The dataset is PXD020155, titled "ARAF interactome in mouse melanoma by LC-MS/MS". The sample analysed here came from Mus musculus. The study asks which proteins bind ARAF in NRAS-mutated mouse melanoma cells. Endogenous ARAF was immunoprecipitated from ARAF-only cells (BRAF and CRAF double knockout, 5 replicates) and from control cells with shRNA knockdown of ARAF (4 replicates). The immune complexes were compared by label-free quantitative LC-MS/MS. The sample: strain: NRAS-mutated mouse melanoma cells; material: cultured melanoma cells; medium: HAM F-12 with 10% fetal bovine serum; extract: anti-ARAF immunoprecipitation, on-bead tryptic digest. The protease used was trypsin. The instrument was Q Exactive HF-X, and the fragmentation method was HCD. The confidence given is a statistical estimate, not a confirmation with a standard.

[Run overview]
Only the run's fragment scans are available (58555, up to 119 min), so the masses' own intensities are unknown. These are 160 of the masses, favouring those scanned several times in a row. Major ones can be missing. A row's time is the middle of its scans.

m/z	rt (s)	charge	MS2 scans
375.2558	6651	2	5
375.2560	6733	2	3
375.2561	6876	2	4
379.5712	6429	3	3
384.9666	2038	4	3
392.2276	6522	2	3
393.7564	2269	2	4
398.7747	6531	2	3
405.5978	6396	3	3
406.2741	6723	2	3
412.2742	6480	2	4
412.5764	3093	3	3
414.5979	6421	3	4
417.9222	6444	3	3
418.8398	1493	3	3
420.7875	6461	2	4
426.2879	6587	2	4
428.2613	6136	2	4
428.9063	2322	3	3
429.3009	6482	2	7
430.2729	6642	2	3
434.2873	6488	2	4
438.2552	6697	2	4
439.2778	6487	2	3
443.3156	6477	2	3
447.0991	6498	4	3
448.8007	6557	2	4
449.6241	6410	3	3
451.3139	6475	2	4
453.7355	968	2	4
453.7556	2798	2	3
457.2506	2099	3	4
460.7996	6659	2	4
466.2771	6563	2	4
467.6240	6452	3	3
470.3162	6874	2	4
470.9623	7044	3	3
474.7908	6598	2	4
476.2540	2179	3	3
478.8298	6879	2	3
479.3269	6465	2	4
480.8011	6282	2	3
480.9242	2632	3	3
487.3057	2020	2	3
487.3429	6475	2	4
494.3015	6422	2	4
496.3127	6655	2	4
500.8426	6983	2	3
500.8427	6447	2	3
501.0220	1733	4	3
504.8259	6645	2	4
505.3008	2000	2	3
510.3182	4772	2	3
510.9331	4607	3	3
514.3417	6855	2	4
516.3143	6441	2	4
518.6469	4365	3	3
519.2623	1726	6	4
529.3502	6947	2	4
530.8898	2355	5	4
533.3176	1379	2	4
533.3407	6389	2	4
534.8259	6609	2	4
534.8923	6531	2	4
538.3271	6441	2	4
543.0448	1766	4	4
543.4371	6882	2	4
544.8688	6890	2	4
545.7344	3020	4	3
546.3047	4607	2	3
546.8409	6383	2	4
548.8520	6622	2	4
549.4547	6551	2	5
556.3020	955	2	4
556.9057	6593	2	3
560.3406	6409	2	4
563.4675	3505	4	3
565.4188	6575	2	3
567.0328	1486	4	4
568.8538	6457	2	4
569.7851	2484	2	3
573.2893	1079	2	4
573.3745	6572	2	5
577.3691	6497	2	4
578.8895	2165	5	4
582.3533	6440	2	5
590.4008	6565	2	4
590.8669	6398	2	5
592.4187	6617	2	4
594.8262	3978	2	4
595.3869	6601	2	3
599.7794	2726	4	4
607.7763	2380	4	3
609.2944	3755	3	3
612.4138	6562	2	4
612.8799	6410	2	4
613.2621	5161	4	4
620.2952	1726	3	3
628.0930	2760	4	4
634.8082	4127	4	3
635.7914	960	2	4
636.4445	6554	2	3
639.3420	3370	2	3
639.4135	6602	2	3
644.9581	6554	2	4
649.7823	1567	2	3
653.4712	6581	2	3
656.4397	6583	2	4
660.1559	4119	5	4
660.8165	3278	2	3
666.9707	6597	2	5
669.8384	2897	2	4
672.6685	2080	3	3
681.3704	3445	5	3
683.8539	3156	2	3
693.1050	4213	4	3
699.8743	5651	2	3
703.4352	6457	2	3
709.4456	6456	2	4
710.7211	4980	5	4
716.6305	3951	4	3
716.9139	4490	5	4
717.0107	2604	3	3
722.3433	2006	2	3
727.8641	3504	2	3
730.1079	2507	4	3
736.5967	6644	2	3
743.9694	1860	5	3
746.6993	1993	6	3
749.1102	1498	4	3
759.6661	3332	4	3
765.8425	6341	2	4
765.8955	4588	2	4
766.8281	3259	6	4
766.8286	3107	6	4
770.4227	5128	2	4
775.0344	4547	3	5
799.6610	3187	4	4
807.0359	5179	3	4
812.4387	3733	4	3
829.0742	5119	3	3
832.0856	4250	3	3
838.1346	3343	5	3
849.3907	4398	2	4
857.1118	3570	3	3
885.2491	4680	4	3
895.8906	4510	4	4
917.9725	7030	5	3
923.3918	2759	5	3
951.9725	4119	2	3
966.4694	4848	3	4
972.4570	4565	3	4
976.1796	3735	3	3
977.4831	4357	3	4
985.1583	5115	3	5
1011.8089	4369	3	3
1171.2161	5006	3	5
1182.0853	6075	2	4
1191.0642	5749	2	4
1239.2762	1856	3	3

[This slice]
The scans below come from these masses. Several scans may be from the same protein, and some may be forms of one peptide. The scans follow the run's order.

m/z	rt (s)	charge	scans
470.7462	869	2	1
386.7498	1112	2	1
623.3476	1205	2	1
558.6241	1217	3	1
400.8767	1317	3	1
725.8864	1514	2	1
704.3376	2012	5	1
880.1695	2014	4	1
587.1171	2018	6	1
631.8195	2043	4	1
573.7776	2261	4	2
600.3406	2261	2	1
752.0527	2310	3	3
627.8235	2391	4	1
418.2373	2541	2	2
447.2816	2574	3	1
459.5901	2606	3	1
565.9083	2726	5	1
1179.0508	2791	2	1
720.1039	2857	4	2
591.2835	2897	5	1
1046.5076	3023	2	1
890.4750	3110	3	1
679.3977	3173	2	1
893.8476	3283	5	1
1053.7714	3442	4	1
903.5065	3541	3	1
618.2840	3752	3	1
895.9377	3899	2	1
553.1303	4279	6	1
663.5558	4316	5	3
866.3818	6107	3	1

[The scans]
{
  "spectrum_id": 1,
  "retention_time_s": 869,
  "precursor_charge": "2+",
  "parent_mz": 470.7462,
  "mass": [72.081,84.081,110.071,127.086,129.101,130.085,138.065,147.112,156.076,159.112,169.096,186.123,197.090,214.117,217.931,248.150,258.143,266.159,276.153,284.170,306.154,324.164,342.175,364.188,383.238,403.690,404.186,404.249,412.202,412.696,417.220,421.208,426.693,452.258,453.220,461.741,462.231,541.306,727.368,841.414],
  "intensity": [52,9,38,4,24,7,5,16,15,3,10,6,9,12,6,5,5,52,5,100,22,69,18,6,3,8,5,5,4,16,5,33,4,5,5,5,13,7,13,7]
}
Call: VNGEHKEK (prob. 99%)
Protein: Ataxin-2-like protein (Atxn2l, Q7TQH0) (or a close relative)
Fragment assignments: y1 at 147.112, y2 at 276.153, y3 at 404.249, y4 at 541.306, y6 at 727.368, y6++ at 364.188, y7 at 841.414, y7++ at 421.208, b2 at 214.117, y1-H2O at 129.101, y1-NH3 at 130.085, y2-H2O at 258.143, y7-H2O++ at 412.202, y7-NH3++ at 412.696, b2-NH3 at 197.090, b6-H2O++ at 324.164, a2 at 186.123, precursor-H2O++ at 461.741, precursor-NH3++ at 462.231, internal HK at 266.159, imm(V) at 72.081, imm(K-NH3) at 84.081, imm(H) at 110.071

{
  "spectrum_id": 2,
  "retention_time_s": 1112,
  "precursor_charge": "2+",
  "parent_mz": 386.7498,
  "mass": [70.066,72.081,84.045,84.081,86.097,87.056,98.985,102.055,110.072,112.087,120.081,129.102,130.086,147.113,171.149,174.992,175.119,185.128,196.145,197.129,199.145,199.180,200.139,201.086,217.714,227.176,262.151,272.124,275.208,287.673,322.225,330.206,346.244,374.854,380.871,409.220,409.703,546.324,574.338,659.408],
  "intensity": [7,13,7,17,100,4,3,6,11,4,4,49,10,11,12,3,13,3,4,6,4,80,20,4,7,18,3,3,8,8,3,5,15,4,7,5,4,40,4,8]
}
Call: ILEAAKK (prob. 75%)
Protein: Metabotropic glutamate receptor 8 (Grm8, P47743), if the peptide is right
Fragment assignments: y1 at 147.113, y2 at 275.208, y3 at 346.244, y5 at 546.324, y6 at 659.408, y6++ at 330.206, b2 at 227.176, y1-H2O at 129.102, y1-NH3 at 130.086, a2 at 199.180, internal AK at 200.139, internal EA at 201.086, internal EAA at 272.124, imm(E-H2O) at 84.045, imm(K-NH3) at 84.081, imm(L/I) at 86.097, imm(E) at 102.055

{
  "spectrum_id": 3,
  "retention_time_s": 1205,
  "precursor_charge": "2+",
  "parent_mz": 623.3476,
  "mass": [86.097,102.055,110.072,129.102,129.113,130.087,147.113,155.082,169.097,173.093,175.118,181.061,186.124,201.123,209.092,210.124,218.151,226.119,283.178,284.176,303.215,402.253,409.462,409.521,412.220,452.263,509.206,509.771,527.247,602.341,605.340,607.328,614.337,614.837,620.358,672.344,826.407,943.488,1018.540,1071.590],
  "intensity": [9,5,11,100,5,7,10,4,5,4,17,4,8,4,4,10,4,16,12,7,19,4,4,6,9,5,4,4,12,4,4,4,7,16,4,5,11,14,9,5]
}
Call: unidentified

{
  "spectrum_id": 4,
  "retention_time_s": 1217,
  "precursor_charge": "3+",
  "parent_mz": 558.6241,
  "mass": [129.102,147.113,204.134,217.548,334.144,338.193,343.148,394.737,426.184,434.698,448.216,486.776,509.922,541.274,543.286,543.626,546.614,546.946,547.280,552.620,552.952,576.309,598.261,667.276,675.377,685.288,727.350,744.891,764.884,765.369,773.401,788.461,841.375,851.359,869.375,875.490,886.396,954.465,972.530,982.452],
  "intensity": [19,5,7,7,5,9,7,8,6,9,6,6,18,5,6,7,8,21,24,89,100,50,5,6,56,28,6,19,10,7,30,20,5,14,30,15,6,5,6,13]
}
Call: QGSGRESPSLVSREGK (prob. 99%)
Protein: Ataxin-2-like protein (Atxn2l, Q7TQH0)
Fragment assignments: y1 at 147.113, y2 at 204.134, y5 at 576.309, y6 at 675.377, y6++ at 338.193, y7 at 788.461, y7++ at 394.737, y8 at 875.490, y9++ at 486.776, y14++ at 744.891, y15++ at 773.401, b9 at 886.396, y1-H2O at 129.102, y15-NH3++ at 764.884, b6-NH3 at 598.261, b7-NH3 at 685.288, b7-NH3++ at 343.148, b9-NH3 at 869.375, b9-H2O++ at 434.698, b10-NH3 at 982.452, b14-NH3++ at 727.350, precursor-H2O+++ at 552.620, precursor-NH3+++ at 552.952

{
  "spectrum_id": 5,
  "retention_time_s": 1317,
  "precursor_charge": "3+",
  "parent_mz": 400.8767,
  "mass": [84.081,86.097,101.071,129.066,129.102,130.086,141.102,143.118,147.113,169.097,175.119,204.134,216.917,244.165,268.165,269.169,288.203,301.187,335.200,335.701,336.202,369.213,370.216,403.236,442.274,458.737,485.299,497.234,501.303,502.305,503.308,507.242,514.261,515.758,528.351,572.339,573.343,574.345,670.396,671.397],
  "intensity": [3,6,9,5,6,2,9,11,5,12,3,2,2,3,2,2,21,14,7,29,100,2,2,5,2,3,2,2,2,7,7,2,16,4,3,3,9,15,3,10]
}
Call: GINGGPSRMSPK (prob. 90%)
Protein: Ataxin-2-like protein (Atxn2l, Q7TQH0)
Fragment assignments: y1 at 147.113, y2 at 244.165, y9++ at 458.737, y10++ at 515.758, y1-H2O at 129.102, y1-NH3 at 130.086, y10-NH3++ at 507.242, a2 at 143.118, imm(K-NH3) at 84.081, imm(L/I) at 86.097

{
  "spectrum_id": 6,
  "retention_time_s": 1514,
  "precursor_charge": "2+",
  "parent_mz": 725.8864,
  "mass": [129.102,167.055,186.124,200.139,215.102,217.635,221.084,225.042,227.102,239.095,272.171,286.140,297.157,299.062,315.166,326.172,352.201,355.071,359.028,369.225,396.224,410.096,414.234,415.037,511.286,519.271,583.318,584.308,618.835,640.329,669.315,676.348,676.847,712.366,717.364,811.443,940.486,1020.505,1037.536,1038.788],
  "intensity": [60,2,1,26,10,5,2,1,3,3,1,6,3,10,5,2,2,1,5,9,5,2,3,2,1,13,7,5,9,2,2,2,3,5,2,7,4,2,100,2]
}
Call: VDAKPEVQSQPPR (prob. 99%)
Protein: Ras GTPase-activating protein-binding protein 2 (G3bp2, P97379)
Fragment assignments: y2 at 272.171, y3 at 369.225, y5 at 584.308, y6 at 712.366, y7 at 811.443, y8 at 940.486, y9 at 1037.536, y9++ at 519.271, y10++ at 583.318, y11++ at 618.835, y12++ at 676.348, b2 at 215.102, b3 at 286.140, b4 at 414.234, b5 at 511.286, b6 at 640.329, y3-NH3 at 352.201, y9-NH3 at 1020.505, b4-H2O at 396.224, precursor-NH3++ at 717.364, internal AK at 200.139, internal PE at 227.102, internal DAK at 315.166, internal PEV at 326.172, internal PEVQSQ at 669.315, y12++ isotope at 676.847

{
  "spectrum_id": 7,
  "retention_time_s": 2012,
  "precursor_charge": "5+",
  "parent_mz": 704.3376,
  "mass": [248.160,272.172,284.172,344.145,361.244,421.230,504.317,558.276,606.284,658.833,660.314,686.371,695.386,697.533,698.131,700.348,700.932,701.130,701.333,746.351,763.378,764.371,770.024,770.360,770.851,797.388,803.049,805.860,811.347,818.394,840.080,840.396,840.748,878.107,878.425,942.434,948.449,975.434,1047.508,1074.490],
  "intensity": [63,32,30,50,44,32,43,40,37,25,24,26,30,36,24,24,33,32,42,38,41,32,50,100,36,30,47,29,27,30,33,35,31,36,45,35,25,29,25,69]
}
Call: FYGRNSSYVHGGVDASGKPQEAVYGQNDIHHK (prob. 90%)
Protein: Ras GTPase-activating protein-binding protein 2 (G3bp2, P97379)
Fragment assignments: y2 at 284.172, y3 at 421.230, y6 at 763.378, y8 at 948.449, y14++ at 818.394, y19++ at 1047.508, b8 at 975.434, b9 at 1074.490, b10++ at 606.284, b14++ at 770.360, b15++ at 805.860, b21+++ at 746.351, b22+++ at 770.024, b23+++ at 803.049, b16-H2O++ at 840.396, precursor-NH3^5 at 700.932, precursor-NH3^5 isotope at 701.130, precursor-NH3^5 2nd isotope at 701.333

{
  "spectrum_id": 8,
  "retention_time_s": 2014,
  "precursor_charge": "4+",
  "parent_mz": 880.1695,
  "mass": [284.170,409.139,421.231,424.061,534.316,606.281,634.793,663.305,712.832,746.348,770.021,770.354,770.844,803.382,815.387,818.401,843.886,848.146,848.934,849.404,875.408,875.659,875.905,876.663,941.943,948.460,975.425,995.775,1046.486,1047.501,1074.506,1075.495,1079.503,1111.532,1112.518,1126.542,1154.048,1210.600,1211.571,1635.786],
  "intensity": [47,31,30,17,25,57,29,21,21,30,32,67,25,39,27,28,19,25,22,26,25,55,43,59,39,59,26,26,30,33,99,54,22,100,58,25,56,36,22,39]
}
The same neutral mass as scan 7, at another charge and at about the same time. The peaks in common include that scan's b14++, b21+++, b22+++, y2, y3, y8, y14++ and y19++.
Call: FYGRNSSYVHGGVDASGKPQEAVYGQNDIHHK (prob. 99%)
Protein: Ras GTPase-activating protein-binding protein 2 (G3bp2, P97379)
Fragment assignments: y2 at 284.170, y3 at 421.231, y4 at 534.316, y8 at 948.460, y9 at 1111.532, y10 at 1210.600, y14 at 1635.786, y14++ at 818.401, y19++ at 1047.501, y22++ at 1154.048, y23+++ at 815.387, b8 at 975.425, b9 at 1074.506, b10 at 1211.571, b10++ at 606.281, b11++ at 634.793, b12++ at 663.305, b13++ at 712.832, b14++ at 770.354, b16++ at 849.404, b18++ at 941.943, b21+++ at 746.348, b22+++ at 770.021, precursor-H2O++++ at 875.659, precursor-NH3++++ at 875.905

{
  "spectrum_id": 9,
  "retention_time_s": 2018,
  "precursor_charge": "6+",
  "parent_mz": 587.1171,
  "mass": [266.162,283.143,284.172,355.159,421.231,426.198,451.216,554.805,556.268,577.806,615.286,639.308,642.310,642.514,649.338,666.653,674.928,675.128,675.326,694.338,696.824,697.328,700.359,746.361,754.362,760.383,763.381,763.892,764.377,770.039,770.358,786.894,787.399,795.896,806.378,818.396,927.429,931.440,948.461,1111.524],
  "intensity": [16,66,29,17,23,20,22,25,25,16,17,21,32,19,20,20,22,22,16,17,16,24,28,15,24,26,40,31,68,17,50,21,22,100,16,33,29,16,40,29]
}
The same neutral mass as scan 7, in a different charge state and at about the same time. Recurring here: scan 7's b14++, b21+++, b22+++, y2, y3, y6, y8 and y14++.
Call: FYGRNSSYVHGGVDASGKPQEAVYGQNDIHHK (prob. 90%)
Protein: Ras GTPase-activating protein-binding protein 2 (G3bp2, P97379)
Fragment assignments: y2 at 284.172, y3 at 421.231, y5 at 649.338, y6 at 763.381, y8 at 948.461, y9 at 1111.524, y9++ at 556.268, y14++ at 818.396, b14++ at 770.358, b21+++ at 746.361, b22+++ at 770.039, y2-H2O at 266.162, y8-NH3 at 931.440, y12-H2O++ at 696.824, y12-NH3++ at 697.328, a2 at 283.143, internal PQE at 355.159, internal PQEA at 426.198

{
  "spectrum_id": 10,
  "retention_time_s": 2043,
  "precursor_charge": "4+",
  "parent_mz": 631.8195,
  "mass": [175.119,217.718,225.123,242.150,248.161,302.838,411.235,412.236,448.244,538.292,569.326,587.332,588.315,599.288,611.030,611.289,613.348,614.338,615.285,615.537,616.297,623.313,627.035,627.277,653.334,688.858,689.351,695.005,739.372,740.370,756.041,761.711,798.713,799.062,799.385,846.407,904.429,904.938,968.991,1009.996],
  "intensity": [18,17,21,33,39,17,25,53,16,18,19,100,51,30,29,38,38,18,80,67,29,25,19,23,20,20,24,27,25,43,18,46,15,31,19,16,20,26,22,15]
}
Call: LQSLM[Oxidation]KENSTATEIRQTEAETK (prob. 90%)
Protein: MAP3K12-binding inhibitory protein 1 (Mbip, Q99LQ1)
Fragment assignments: y2 at 248.161, y4 at 448.244, y9++ at 538.292, y11++ at 653.334, y12++ at 688.858, y13++ at 739.372, y16++ at 904.429, y18+++ at 695.005, y20+++ at 761.711, b2 at 242.150, b2-NH3 at 225.123, y16++ isotope at 904.938

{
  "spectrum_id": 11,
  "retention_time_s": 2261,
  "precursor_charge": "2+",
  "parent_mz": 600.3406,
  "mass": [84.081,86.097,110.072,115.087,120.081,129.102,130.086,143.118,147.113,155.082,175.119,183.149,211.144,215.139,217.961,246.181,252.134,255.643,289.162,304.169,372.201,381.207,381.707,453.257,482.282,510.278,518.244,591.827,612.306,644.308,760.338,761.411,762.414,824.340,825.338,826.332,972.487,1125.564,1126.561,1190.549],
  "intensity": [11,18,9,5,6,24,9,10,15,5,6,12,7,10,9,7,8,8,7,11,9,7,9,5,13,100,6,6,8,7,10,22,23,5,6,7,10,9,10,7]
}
Call: QLNLRDDVVK (prob. 60%)
Protein: MAP3K12-binding inhibitory protein 1 (Mbip, Q99LQ1), if the peptide is right
Fragment assignments: y1 at 147.113, y2 at 246.181, y1-H2O at 129.102, y1-NH3 at 130.086, precursor-NH3++ at 591.827, imm(K-NH3) at 84.081, imm(L/I) at 86.097

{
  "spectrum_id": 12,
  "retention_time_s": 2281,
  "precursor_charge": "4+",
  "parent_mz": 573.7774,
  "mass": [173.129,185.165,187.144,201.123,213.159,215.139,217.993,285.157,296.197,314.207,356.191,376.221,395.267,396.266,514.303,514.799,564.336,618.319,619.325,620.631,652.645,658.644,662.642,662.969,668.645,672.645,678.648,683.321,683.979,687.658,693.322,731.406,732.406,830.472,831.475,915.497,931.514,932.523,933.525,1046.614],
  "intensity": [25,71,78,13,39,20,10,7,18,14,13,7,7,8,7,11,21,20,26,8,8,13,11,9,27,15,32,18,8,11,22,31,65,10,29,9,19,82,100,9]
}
Call: unassigned

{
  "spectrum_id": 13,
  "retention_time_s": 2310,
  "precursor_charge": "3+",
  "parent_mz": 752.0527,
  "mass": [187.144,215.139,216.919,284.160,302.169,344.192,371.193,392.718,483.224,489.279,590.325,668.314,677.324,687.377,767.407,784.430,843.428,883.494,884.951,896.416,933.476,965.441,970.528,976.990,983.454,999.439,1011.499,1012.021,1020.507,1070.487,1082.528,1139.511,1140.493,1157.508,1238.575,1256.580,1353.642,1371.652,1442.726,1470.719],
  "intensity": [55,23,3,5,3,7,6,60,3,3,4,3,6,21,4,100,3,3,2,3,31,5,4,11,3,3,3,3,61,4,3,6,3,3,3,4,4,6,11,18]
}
Call: TLSSPSNRPSGEASVPPTSAVGR (prob. 99%)
Protein: a variant or close relative of Ataxin-2-like protein (Atxn2l, Q7TQH0)
Fragment assignments: y5 at 489.279, y6 at 590.325, y7 at 687.377, y7++ at 344.192, y8 at 784.430, y8++ at 392.718, y9 at 883.494, y10 at 970.528, y18++ at 884.951, y19++ at 933.476, y20++ at 976.990, y21++ at 1020.507, b2 at 215.139, b3 at 302.169, b8 at 843.428, b14 at 1371.652, b15 at 1470.719, y8-NH3 at 767.407, y21-H2O++ at 1011.499, b3-H2O at 284.160, b4-H2O at 371.193, b14-H2O at 1353.642, b14-H2O++ at 677.324, a2 at 187.144, a15 at 1442.726

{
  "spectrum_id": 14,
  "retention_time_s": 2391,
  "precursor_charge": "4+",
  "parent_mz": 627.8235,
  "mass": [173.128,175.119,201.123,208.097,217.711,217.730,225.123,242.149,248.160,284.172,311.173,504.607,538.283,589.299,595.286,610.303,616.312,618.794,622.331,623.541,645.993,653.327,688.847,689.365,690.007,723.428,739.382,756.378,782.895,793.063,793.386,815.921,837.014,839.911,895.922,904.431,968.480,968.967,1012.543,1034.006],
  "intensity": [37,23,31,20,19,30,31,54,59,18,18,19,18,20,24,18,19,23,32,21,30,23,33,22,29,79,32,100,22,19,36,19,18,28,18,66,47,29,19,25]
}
Compared with scan 10, this peptide measures about 15.98 Da lighter. Shared peaks include that scan's b2, y2, y9++, y11++, y12++, y13++ and y16++. Shifted by that mass, divided by the ion's charge: that scan's y20+++ to 756.378.
Call: LQSLMKENSTATEIRQTEAETK (prob. 99%)
Protein: MAP3K12-binding inhibitory protein 1 (Mbip, Q99LQ1)
Fragment assignments: y2 at 248.160, y9++ at 538.283, y11++ at 653.327, y12++ at 688.847, y13++ at 739.382, y14++ at 782.895, y15++ at 839.911, y16++ at 904.431, y17++ at 968.480, y17+++ at 645.993, y18++ at 1034.006, y20+++ at 756.378, b2 at 242.149, y16-NH3++ at 895.922, b2-NH3 at 225.123, b3-H2O at 311.173, internal SL-CO at 173.128, internal SL at 201.123

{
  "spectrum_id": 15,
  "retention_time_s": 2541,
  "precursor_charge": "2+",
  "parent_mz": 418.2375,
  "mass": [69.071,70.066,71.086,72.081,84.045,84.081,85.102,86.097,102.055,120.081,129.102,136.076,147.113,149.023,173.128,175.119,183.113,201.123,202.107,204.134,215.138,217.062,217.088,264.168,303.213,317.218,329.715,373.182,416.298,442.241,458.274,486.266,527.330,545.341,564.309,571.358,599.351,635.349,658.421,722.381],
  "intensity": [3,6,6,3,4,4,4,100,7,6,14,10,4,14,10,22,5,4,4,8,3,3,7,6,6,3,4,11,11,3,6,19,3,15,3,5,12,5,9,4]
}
Call: ISAFIER (prob. 70%)
Protein: MAP3K12-binding inhibitory protein 1 (Mbip, Q99LQ1), if the peptide is right
Fragment assignments: y1 at 175.119, y4 at 564.309, y5 at 635.349, y6 at 722.381, b2 at 201.123, b2-H2O at 183.113, a2 at 173.128, imm(E-H2O) at 84.045, imm(L/I) at 86.097, imm(E) at 102.055, imm(F) at 120.081

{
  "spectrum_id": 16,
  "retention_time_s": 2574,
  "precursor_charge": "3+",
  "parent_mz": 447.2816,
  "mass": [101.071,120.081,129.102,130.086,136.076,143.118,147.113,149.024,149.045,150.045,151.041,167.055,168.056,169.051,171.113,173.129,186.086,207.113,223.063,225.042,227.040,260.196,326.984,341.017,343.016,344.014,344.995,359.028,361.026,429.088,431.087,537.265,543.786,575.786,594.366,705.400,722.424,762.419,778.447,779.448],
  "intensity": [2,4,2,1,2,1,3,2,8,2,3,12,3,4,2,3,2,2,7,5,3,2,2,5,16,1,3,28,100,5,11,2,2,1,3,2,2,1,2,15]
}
Call: TVANVTVKGPILK (prob. 60%)
Protein: Obscurin-like protein 1 (Obsl1, D3YYU8), if the peptide is right
Fragment assignments: y1 at 147.113, y2 at 260.196, y1-H2O at 129.102, y1-NH3 at 130.086, a2 at 173.129

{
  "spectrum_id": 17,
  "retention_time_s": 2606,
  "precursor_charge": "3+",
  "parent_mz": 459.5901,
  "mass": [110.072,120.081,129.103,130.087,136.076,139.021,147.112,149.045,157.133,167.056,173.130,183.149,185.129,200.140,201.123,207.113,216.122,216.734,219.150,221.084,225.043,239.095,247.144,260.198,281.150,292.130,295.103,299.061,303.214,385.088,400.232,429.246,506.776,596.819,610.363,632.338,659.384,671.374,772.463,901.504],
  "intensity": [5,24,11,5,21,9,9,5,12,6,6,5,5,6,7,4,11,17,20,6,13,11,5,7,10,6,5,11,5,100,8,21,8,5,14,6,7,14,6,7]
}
Call: LAYQELQIDRK (prob. 99%)
Protein: ADP-ribosylation factor GTPase-activating protein 2 (Arfgap2, Q99K28)
Fragment assignments: y1 at 147.112, y2 at 303.214, y5 at 659.384, y6 at 772.463, y7 at 901.504, y9++ at 596.819, y10++ at 632.338, b2 at 185.129, y1-H2O at 129.103, y1-NH3 at 130.087, y3-H2O at 400.232, y8-NH3++ at 506.776, a2 at 157.133, imm(Y) at 136.076

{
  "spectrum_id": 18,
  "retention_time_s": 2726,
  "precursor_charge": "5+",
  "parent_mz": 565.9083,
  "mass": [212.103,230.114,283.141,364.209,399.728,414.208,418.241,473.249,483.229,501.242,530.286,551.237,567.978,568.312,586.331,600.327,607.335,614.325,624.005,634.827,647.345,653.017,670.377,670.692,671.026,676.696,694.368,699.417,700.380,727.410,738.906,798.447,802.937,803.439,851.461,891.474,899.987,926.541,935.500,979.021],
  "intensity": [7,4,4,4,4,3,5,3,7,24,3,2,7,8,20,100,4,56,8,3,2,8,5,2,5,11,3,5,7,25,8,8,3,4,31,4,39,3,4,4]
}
Call: RGAESILAASAPPQHQERPGAVAIGSVR (prob. 99%)
Protein: Ataxin-2-like protein (Atxn2l, Q7TQH0)
Fragment assignments: y4 at 418.241, y10 at 926.541, y13++ at 670.377, y14++ at 738.906, y15++ at 802.937, y16++ at 851.461, y16+++ at 567.978, y17++ at 899.987, y17+++ at 600.327, y18++ at 935.500, y18+++ at 624.005, y19++ at 979.021, y19+++ at 653.017, y20+++ at 676.696, y21+++ at 700.380, b4 at 414.208, b5 at 501.242, b6 at 614.325, b7 at 727.410, b7++ at 364.209, b8 at 798.447, b8++ at 399.728, b24+++ at 803.439, y17-NH3++ at 891.474, b5-H2O at 483.229, a5 at 473.249, a6 at 586.331, a7 at 699.417, internal AAS-H2O at 212.103, internal AAS at 230.114, y16+++ isotope at 568.312

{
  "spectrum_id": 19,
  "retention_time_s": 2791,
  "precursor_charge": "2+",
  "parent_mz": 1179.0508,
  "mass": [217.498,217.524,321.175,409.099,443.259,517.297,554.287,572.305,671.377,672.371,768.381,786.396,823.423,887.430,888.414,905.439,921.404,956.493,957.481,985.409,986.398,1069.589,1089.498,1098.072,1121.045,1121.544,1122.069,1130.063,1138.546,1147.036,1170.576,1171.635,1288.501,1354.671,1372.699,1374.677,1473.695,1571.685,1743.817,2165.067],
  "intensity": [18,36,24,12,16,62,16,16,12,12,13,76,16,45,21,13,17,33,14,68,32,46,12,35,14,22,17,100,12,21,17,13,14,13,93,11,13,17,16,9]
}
Call: GKEKEVDGLLTSDPM[Oxidation]GS[Phospho]PVSSK (prob. 80%); alternatively GKEKEVDGLLTSDP[Oxidation]MGS[Phospho]PVSSK (prob. 5%)
The peaks do not settle the modification site.
Protein: Ataxin-2-like protein (Atxn2l, Q7TQH0)
Fragment assignments (top candidate): y3 at 321.175, y5 at 517.297, y9 at 985.409, y12 at 1288.501, y15 at 1571.685, b4 at 443.259, b5 at 572.305, b6 at 671.377, b7 at 786.396, b9 at 956.493, b10 at 1069.589, b13 at 1372.699, y9-H3PO4 at 887.430, y9-CH4SO at 921.404, y11-H3PO4 at 1089.498, b5-H2O at 554.287, b7-H2O at 768.381, b13-H2O at 1354.671, precursor-H3PO4++ at 1130.063

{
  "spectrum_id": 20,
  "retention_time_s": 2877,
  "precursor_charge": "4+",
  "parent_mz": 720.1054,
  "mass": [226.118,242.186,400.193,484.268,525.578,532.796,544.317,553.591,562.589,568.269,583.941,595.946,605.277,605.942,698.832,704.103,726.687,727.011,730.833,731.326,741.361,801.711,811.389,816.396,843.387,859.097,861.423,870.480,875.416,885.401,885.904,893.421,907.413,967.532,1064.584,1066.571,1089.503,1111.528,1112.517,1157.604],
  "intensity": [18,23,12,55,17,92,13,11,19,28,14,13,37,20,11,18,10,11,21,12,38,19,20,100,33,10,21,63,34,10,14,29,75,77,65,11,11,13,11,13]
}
Call: M[Oxidation]LKPQPPQQTS[Phospho]QPQQPPPTQQAVAR (prob. 45%); alternatively M[Oxidation]LKPQPPQQT[Phospho]SQPQQPPPTQQAVAR (prob. 20%)
The peaks do not settle the modification site.
Protein: Ataxin-2-like protein (Atxn2l, Q7TQH0), if the peptide is right
Fragment assignments (top candidate): y5 at 544.317, y8 at 870.480, y9 at 967.532, y9++ at 484.268, y10 at 1064.584, y10++ at 532.796, b12++ at 730.833, b14++ at 843.387, b15++ at 907.413, precursor-CH4SO++++ at 704.103, internal PQ at 226.118, internal LK at 242.186

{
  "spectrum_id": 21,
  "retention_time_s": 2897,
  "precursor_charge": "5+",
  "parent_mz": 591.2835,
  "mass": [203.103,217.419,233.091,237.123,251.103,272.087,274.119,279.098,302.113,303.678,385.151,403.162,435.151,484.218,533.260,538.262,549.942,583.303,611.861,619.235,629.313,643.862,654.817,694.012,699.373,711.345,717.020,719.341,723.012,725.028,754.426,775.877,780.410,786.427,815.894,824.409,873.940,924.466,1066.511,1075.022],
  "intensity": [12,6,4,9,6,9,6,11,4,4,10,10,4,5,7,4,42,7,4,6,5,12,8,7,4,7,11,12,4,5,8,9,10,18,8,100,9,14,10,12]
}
Call: TTYDSSLSSYTVPLEKDNSEEFRQR (prob. 90%)
Protein: Ataxin-2-like protein (Atxn2l, Q7TQH0)
Fragment assignments: y4++ at 303.678, y8++ at 533.260, y10++ at 654.817, y11++ at 719.341, y12++ at 775.877, y13++ at 824.409, y13+++ at 549.942, y14++ at 873.940, y15++ at 924.466, b2 at 203.103, y13-NH3++ at 815.894, internal SY-H2O at 233.091, internal SY at 251.103, internal YD at 279.098

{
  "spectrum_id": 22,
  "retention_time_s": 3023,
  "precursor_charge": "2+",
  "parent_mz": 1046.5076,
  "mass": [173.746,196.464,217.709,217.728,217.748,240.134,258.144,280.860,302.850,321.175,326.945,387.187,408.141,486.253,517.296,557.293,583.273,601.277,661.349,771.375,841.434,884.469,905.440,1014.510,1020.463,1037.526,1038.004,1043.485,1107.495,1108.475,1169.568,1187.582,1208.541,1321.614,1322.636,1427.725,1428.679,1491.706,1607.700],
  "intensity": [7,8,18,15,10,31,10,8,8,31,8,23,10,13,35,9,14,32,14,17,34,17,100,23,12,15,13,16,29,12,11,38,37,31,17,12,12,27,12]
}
Call: EKEVDGLLTSDPM[Oxidation]GSPVSSK (prob. 99%)
Protein: Ataxin-2-like protein (Atxn2l, Q7TQH0)
Fragment assignments: y3 at 321.175, y5 at 517.296, y7 at 661.349, y9 at 905.440, y10 at 1020.463, y11 at 1107.495, y12 at 1208.541, y13 at 1321.614, b2 at 258.144, b3 at 387.187, b4 at 486.253, b5 at 601.277, b7 at 771.375, b8 at 884.469, b11 at 1187.582, y9-CH4SO at 841.434, y15-CH4SO at 1427.725, b2-H2O at 240.134, b5-H2O at 583.273, b11-H2O at 1169.568, precursor-CH4SO++ at 1014.510, precursor-NH3++ at 1038.004

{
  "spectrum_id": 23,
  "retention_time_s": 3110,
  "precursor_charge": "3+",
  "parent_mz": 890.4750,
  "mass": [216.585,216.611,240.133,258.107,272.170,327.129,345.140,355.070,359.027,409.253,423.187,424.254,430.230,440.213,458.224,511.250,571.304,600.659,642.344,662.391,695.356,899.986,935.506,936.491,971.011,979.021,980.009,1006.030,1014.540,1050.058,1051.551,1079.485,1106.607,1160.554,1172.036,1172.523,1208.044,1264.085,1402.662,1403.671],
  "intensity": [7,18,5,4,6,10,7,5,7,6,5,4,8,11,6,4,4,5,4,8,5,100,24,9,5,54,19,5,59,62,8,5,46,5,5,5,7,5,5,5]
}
Relative to scan 18, the neutral mass is about 156.10 Da lighter. The peaks in common include that scan's y17++, y18++ and y19++. Moved by the same mass: that scan's b4 to 258.107 (b3 here), b5 to 345.140 (b4 here), b6 to 458.224 (b5 here), b7 to 571.304 (b6 here), b8 to 642.344 (b7 here).
Call: GAESILAASAPPQHQERPGAVAIGSVR (prob. 90%)
Protein: Ataxin-2-like protein (Atxn2l, Q7TQH0)
Fragment assignments: y17++ at 899.986, y18++ at 935.506, y19++ at 979.021, y20++ at 1014.540, y21++ at 1050.058, y22++ at 1106.607, b3 at 258.107, b4 at 345.140, b5 at 458.224, b6 at 571.304, b7 at 642.344, y20-NH3++ at 1006.030, b4-H2O at 327.129, b5-H2O at 440.213, a5 at 430.230

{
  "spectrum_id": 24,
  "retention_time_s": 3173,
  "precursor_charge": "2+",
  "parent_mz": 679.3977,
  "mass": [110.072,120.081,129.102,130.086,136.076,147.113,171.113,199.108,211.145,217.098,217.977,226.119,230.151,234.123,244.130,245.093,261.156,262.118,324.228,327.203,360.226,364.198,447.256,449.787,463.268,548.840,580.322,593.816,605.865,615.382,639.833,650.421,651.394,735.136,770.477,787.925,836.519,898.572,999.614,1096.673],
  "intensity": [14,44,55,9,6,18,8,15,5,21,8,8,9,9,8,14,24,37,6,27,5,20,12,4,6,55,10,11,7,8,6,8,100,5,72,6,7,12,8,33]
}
Call: FNPTKPLLSVNK (prob. 99%)
Protein: Ataxin-2-like protein (Atxn2l, Q7TQH0)
Fragment assignments: y1 at 147.113, y2 at 261.156, y3 at 360.226, y4 at 447.256, y7 at 770.477, y8 at 898.572, y8++ at 449.787, y9 at 999.614, y10 at 1096.673, y10++ at 548.840, y11++ at 605.865, b2 at 262.118, y1-H2O at 129.102, y1-NH3 at 130.086, y2-NH3 at 244.130, b2-NH3 at 245.093, a2 at 234.123, internal PT-CO at 171.113, internal PT at 199.108, internal PL at 211.145, internal TK at 230.151, internal PLL at 324.228, internal PTK at 327.203, internal PTKPLL at 650.421, imm(F) at 120.081

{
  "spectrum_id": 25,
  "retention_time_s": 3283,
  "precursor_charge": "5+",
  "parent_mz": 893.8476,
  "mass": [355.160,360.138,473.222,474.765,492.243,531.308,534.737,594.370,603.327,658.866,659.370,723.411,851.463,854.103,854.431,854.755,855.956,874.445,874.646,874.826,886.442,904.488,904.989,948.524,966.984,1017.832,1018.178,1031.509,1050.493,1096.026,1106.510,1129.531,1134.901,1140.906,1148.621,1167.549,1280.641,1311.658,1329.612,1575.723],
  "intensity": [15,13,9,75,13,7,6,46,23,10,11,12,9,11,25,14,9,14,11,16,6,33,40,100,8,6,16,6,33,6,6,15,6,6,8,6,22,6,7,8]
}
Call: TEELKPQVEEKHLEELEEKS[Phospho]ATPPPAEPASLPQEPPKPR (prob. 50%); alternatively TEELKPQVEEKHLEELEEKSAT[Phospho]PPPAEPASLPQEPPKPR (prob. 35%)
The peaks do not settle the modification site.
Protein: a variant or close relative of Ras GTPase-activating protein-binding protein 2 (G3bp2, P97379)
Fragment assignments (top candidate): y5 at 594.370, y6 at 723.411, y7 at 851.463, y8 at 948.524, y8++ at 474.765, y9++ at 531.308, y10 at 1148.621, y12++ at 658.866, y16++ at 855.956, y17++ at 904.488, y17+++ at 603.327, b3 at 360.138, b4 at 473.222, b11 at 1311.658, b16++ at 966.984, b17++ at 1031.509, b18++ at 1096.026, b22++ at 1329.612, b27+++ at 1050.493, b29+++ at 1106.510, b22-H3PO4++ at 1280.641, internal PQE at 355.160, internal PPPAE at 492.243, y12++ isotope at 659.370, y17++ isotope at 904.989

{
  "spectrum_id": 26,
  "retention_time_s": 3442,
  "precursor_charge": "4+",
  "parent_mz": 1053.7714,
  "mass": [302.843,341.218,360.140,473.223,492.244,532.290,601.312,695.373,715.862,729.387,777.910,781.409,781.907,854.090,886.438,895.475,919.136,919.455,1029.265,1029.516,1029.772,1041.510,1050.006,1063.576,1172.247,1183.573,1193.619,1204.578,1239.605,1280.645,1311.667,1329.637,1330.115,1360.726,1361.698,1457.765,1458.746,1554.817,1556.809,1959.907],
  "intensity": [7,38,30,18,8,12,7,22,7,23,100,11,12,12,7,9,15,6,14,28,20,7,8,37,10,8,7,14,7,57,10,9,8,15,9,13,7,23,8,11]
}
Call: TEELKPQVEEKHLEELEEKS[Phospho]ATPPPAEPASLPQEPPK (prob. 65%); alternatively TEELKPQVEEKHLEELEEKSAT[Phospho]PPPAEPASLPQEPPK (prob. 10%)
The peaks do not settle the modification site.
Protein: Ras GTPase-activating protein-binding protein 2 (G3bp2, P97379), if the peptide is right
Fragment assignments (top candidate): y3 at 341.218, y6 at 695.373, y8 at 895.475, y10 at 1063.576, y10++ at 532.290, y13 at 1360.726, y14 at 1457.765, y14++ at 729.387, y15 at 1554.817, y15++ at 777.910, y31+++ at 1172.247, y32+++ at 1204.578, b3 at 360.140, b4 at 473.223, b5 at 601.312, b10 at 1183.573, b11 at 1311.667, b13++ at 781.409, b22++ at 1329.637, b12-H2O++ at 715.862, b22-H3PO4++ at 1280.645, precursor-H3PO4++++ at 1029.265, internal PPPAE at 492.244, b13++ isotope at 781.907, precursor-H3PO4++++ isotope at 1029.516, precursor-H3PO4++++ 2nd isotope at 1029.772

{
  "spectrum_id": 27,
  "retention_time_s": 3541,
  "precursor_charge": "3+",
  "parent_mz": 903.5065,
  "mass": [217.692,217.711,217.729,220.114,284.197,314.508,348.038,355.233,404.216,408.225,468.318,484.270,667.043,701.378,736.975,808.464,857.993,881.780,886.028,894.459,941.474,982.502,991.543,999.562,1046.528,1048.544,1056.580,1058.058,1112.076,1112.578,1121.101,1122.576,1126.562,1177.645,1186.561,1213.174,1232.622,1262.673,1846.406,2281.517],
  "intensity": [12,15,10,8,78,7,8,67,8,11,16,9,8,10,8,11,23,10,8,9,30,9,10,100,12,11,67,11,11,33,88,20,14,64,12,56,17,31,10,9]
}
Call: AIVAIENPADVSVISSRNTGQRAVLK (prob. 90%)
Protein: Small ribosomal subunit protein uS2 (Rpsa, P14206)
Fragment assignments: y16++ at 857.993, y19++ at 999.562, y20++ at 1056.580, y21++ at 1121.101, y22++ at 1177.645, y23++ at 1213.174, y24++ at 1262.673, b3 at 284.197, b4 at 355.233, b5 at 468.318, b8 at 808.464, y21-H2O++ at 1112.076, y21-NH3++ at 1112.578

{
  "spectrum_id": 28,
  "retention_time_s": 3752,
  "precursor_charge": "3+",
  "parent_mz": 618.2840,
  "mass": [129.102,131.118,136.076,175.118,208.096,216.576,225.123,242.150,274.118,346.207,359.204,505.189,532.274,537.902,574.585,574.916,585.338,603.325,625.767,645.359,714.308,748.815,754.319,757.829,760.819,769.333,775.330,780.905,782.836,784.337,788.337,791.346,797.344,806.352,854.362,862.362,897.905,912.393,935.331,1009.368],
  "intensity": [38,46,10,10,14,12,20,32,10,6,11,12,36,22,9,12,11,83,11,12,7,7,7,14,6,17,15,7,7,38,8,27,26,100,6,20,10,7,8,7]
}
Call: LQPSSSPETGLDPFPSR, carrying a calcium ion in place of two protons (+37.947 Da) at an undetermined site (prob. 40%)
Protein: Ataxin-2-like protein (Atxn2l, Q7TQH0), if the peptide is right
Fragment assignments: y1 at 175.118, y3 at 359.204, y5 at 603.325, y13++ at 714.308, y14++ at 757.829, y15++ at 806.352, y15+++ at 537.902, b2 at 242.150, y14-H2O++ at 748.815, y15-H2O++ at 797.344, b2-NH3 at 225.123

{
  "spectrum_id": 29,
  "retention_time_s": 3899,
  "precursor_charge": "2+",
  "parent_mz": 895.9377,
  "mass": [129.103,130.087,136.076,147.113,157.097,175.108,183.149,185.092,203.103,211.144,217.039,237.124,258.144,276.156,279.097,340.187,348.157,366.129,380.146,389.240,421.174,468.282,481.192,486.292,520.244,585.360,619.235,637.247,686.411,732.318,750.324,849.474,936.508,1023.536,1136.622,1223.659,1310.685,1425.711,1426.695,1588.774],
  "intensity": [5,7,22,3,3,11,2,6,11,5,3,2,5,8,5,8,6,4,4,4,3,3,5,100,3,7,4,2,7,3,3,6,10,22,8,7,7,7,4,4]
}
Call: TTYDSSLSSYTVPLEK (prob. 99%)
Protein: Ataxin-2-like protein (Atxn2l, Q7TQH0)
Fragment assignments: y1 at 147.113, y2 at 276.156, y3 at 389.240, y4 at 486.292, y5 at 585.360, y6 at 686.411, y7 at 849.474, y8 at 936.508, y9 at 1023.536, y10 at 1136.622, y11 at 1223.659, y12 at 1310.685, y13 at 1425.711, y14 at 1588.774, b2 at 203.103, b4 at 481.192, y1-H2O at 129.103, y1-NH3 at 130.087, y2-H2O at 258.144, y4-H2O at 468.282, b2-H2O at 185.092, b3-H2O at 348.157, b6-H2O at 637.247, b7-H2O at 750.324, a2 at 175.108, internal PL-CO at 183.149, internal PL at 211.144, internal YD at 279.097, internal PLE at 340.187, internal YDS at 366.129, internal TYD at 380.146, imm(Y) at 136.076

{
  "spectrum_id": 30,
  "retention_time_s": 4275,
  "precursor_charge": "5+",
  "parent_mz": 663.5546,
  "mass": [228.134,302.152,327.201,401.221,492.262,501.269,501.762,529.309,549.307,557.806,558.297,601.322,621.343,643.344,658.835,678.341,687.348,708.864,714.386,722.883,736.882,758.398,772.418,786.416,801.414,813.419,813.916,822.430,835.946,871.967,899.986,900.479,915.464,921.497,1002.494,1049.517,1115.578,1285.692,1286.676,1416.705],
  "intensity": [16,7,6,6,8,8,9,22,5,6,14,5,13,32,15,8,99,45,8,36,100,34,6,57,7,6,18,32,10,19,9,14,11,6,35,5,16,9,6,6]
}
Call: IRHVDAHATLSDGVVVQVMGLLSNSGQPERK (prob. 99%)
Protein: Ras GTPase-activating protein-binding protein 2 (G3bp2, P97379)
Fragment assignments: y4 at 529.309, y6 at 714.386, y7 at 801.414, y8 at 915.464, y9 at 1002.494, y10 at 1115.578, y10++ at 558.297, y12 at 1285.692, y12++ at 643.344, y13 at 1416.705, y13++ at 708.864, y14++ at 758.398, y15++ at 822.430, y16++ at 871.967, y17++ at 921.497, b5 at 621.343, b8 at 900.479, b9++ at 501.269, b10++ at 557.806, b11++ at 601.322, b12++ at 658.835, b13++ at 687.348, b14++ at 736.882, b15++ at 786.416, b16++ at 835.946, b17++ at 899.986, y15-H2O++ at 813.419, y15-NH3++ at 813.916, b9-H2O++ at 492.262, b13-H2O++ at 678.341, internal VQ at 228.134, internal MGL at 302.152, internal VVQ at 327.201, internal VMGL at 401.221

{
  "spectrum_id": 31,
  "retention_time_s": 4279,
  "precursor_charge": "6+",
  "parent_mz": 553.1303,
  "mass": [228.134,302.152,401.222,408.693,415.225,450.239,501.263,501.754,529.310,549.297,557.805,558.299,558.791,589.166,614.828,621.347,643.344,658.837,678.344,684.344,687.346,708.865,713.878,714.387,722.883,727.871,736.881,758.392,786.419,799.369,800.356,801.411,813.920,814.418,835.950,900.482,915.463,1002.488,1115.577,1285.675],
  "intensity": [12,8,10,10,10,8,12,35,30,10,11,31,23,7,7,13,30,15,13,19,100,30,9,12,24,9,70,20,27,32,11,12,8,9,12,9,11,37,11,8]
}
Same neutral mass as scan 30, in a different charge state and at about the same time. Shared peaks include scan 30's y8, y9, y10, y10++, y12, y12++, y13++ and y14++.
Call: IRHVDAHATLSDGVVVQVMGLLSNSGQPERK (prob. 99%)
Protein: Ras GTPase-activating protein-binding protein 2 (G3bp2, P97379)
Fragment assignments: y4 at 529.310, y6 at 714.387, y7 at 801.411, y7++ at 401.222, y8 at 915.463, y9 at 1002.488, y9++ at 501.754, y10 at 1115.577, y10++ at 558.299, y11++ at 614.828, y12 at 1285.675, y12++ at 643.344, y13++ at 708.865, y14++ at 758.392, b5 at 621.347, b7++ at 415.225, b8 at 900.482, b9++ at 501.263, b10++ at 557.805, b12++ at 658.837, b13++ at 687.346, b14++ at 736.881, b15++ at 786.419, b16++ at 835.950, y15-NH3++ at 813.920, b10-NH3++ at 549.297, b13-H2O++ at 678.344, b14-H2O++ at 727.871, internal VQ at 228.134, internal MGL at 302.152, y15-NH3++ isotope at 814.418

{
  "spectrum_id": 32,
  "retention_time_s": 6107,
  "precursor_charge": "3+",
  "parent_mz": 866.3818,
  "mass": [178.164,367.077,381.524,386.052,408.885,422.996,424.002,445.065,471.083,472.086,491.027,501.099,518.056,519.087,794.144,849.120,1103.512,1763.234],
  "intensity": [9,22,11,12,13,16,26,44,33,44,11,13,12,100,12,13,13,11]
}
Call: unassigned

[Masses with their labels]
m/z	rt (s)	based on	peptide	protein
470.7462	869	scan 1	VNGEHKEK	Atxn2l (or a close relative)
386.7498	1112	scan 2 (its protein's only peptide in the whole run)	ILEAAKK (uncertain)	Grm8, if the peptide is right (rests on one peptide)
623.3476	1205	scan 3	no label	-
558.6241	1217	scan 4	QGSGRESPSLVSREGK	Atxn2l
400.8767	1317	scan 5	GINGGPSRMSPK	Atxn2l
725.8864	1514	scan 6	VDAKPEVQSQPPR	G3bp2
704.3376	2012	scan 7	FYGRNSSYVHGGVDASGKPQEAVYGQNDIHHK	G3bp2
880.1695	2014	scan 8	FYGRNSSYVHGGVDASGKPQEAVYGQNDIHHK	G3bp2
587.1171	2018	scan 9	FYGRNSSYVHGGVDASGKPQEAVYGQNDIHHK	G3bp2
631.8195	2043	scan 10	LQSLM[Oxidation]KENSTATEIRQTEAETK	Mbip
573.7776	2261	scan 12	no label	-
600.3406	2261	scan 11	QLNLRDDVVK (uncertain)	Mbip, if the peptide is right
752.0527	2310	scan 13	TLSSPSNRPSGEASVPPTSAVGR	a variant or close relative of Atxn2l
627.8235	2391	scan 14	LQSLMKENSTATEIRQTEAETK	Mbip
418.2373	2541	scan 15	ISAFIER (uncertain)	Mbip, if the peptide is right
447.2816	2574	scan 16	TVANVTVKGPILK (uncertain)	Obsl1, if the peptide is right
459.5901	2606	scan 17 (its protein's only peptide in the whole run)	LAYQELQIDRK	Arfgap2 (rests on one peptide)
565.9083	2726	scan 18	RGAESILAASAPPQHQERPGAVAIGSVR	Atxn2l
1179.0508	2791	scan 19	GKEKEVDGLLTSDPM[Oxidation]GS[Phospho]PVSSK (site uncertain)	Atxn2l
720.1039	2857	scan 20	M[Oxidation]LKPQPPQQTS[Phospho]QPQQPPPTQQAVAR (only a guess)	Atxn2l, if the peptide is right
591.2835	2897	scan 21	TTYDSSLSSYTVPLEKDNSEEFRQR	Atxn2l
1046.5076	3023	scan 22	EKEVDGLLTSDPM[Oxidation]GSPVSSK	Atxn2l
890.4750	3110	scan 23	GAESILAASAPPQHQERPGAVAIGSVR	Atxn2l
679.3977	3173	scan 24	FNPTKPLLSVNK	Atxn2l
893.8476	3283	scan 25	TEELKPQVEEKHLEELEEKS[Phospho]ATPPPAEPASLPQEPPKPR (site uncertain)	a variant or close relative of G3bp2
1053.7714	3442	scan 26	TEELKPQVEEKHLEELEEKS[Phospho]ATPPPAEPASLPQEPPK (uncertain)	G3bp2, if the peptide is right
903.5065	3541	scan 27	AIVAIENPADVSVISSRNTGQRAVLK	Rpsa
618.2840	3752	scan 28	LQPSSSPETGLDPFPSR, carrying a calcium ion in place of two protons (+37.947 Da) at an undetermined site (only a guess)	Atxn2l, if the peptide is right
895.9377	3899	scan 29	TTYDSSLSSYTVPLEK	Atxn2l
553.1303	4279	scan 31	IRHVDAHATLSDGVVVQVMGLLSNSGQPERK	G3bp2
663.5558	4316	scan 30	IRHVDAHATLSDGVVVQVMGLLSNSGQPERK	G3bp2
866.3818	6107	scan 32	no label	-

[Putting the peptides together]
- Scans 1, 4, 5, 13, 18, 19, 21, 22, 23, 24 and 29: 11 peptides of Ataxin-2-like protein (Atxn2l, Q7TQH0) or of its close relatives. Scans 20 and 28 may belong here too.
- Scans 6, 7, 8, 9, 25, 30 and 31: 4 peptides of Ras GTPase-activating protein-binding protein 2 (G3bp2, P97379) or of its close relatives. Scan 26 may belong here too.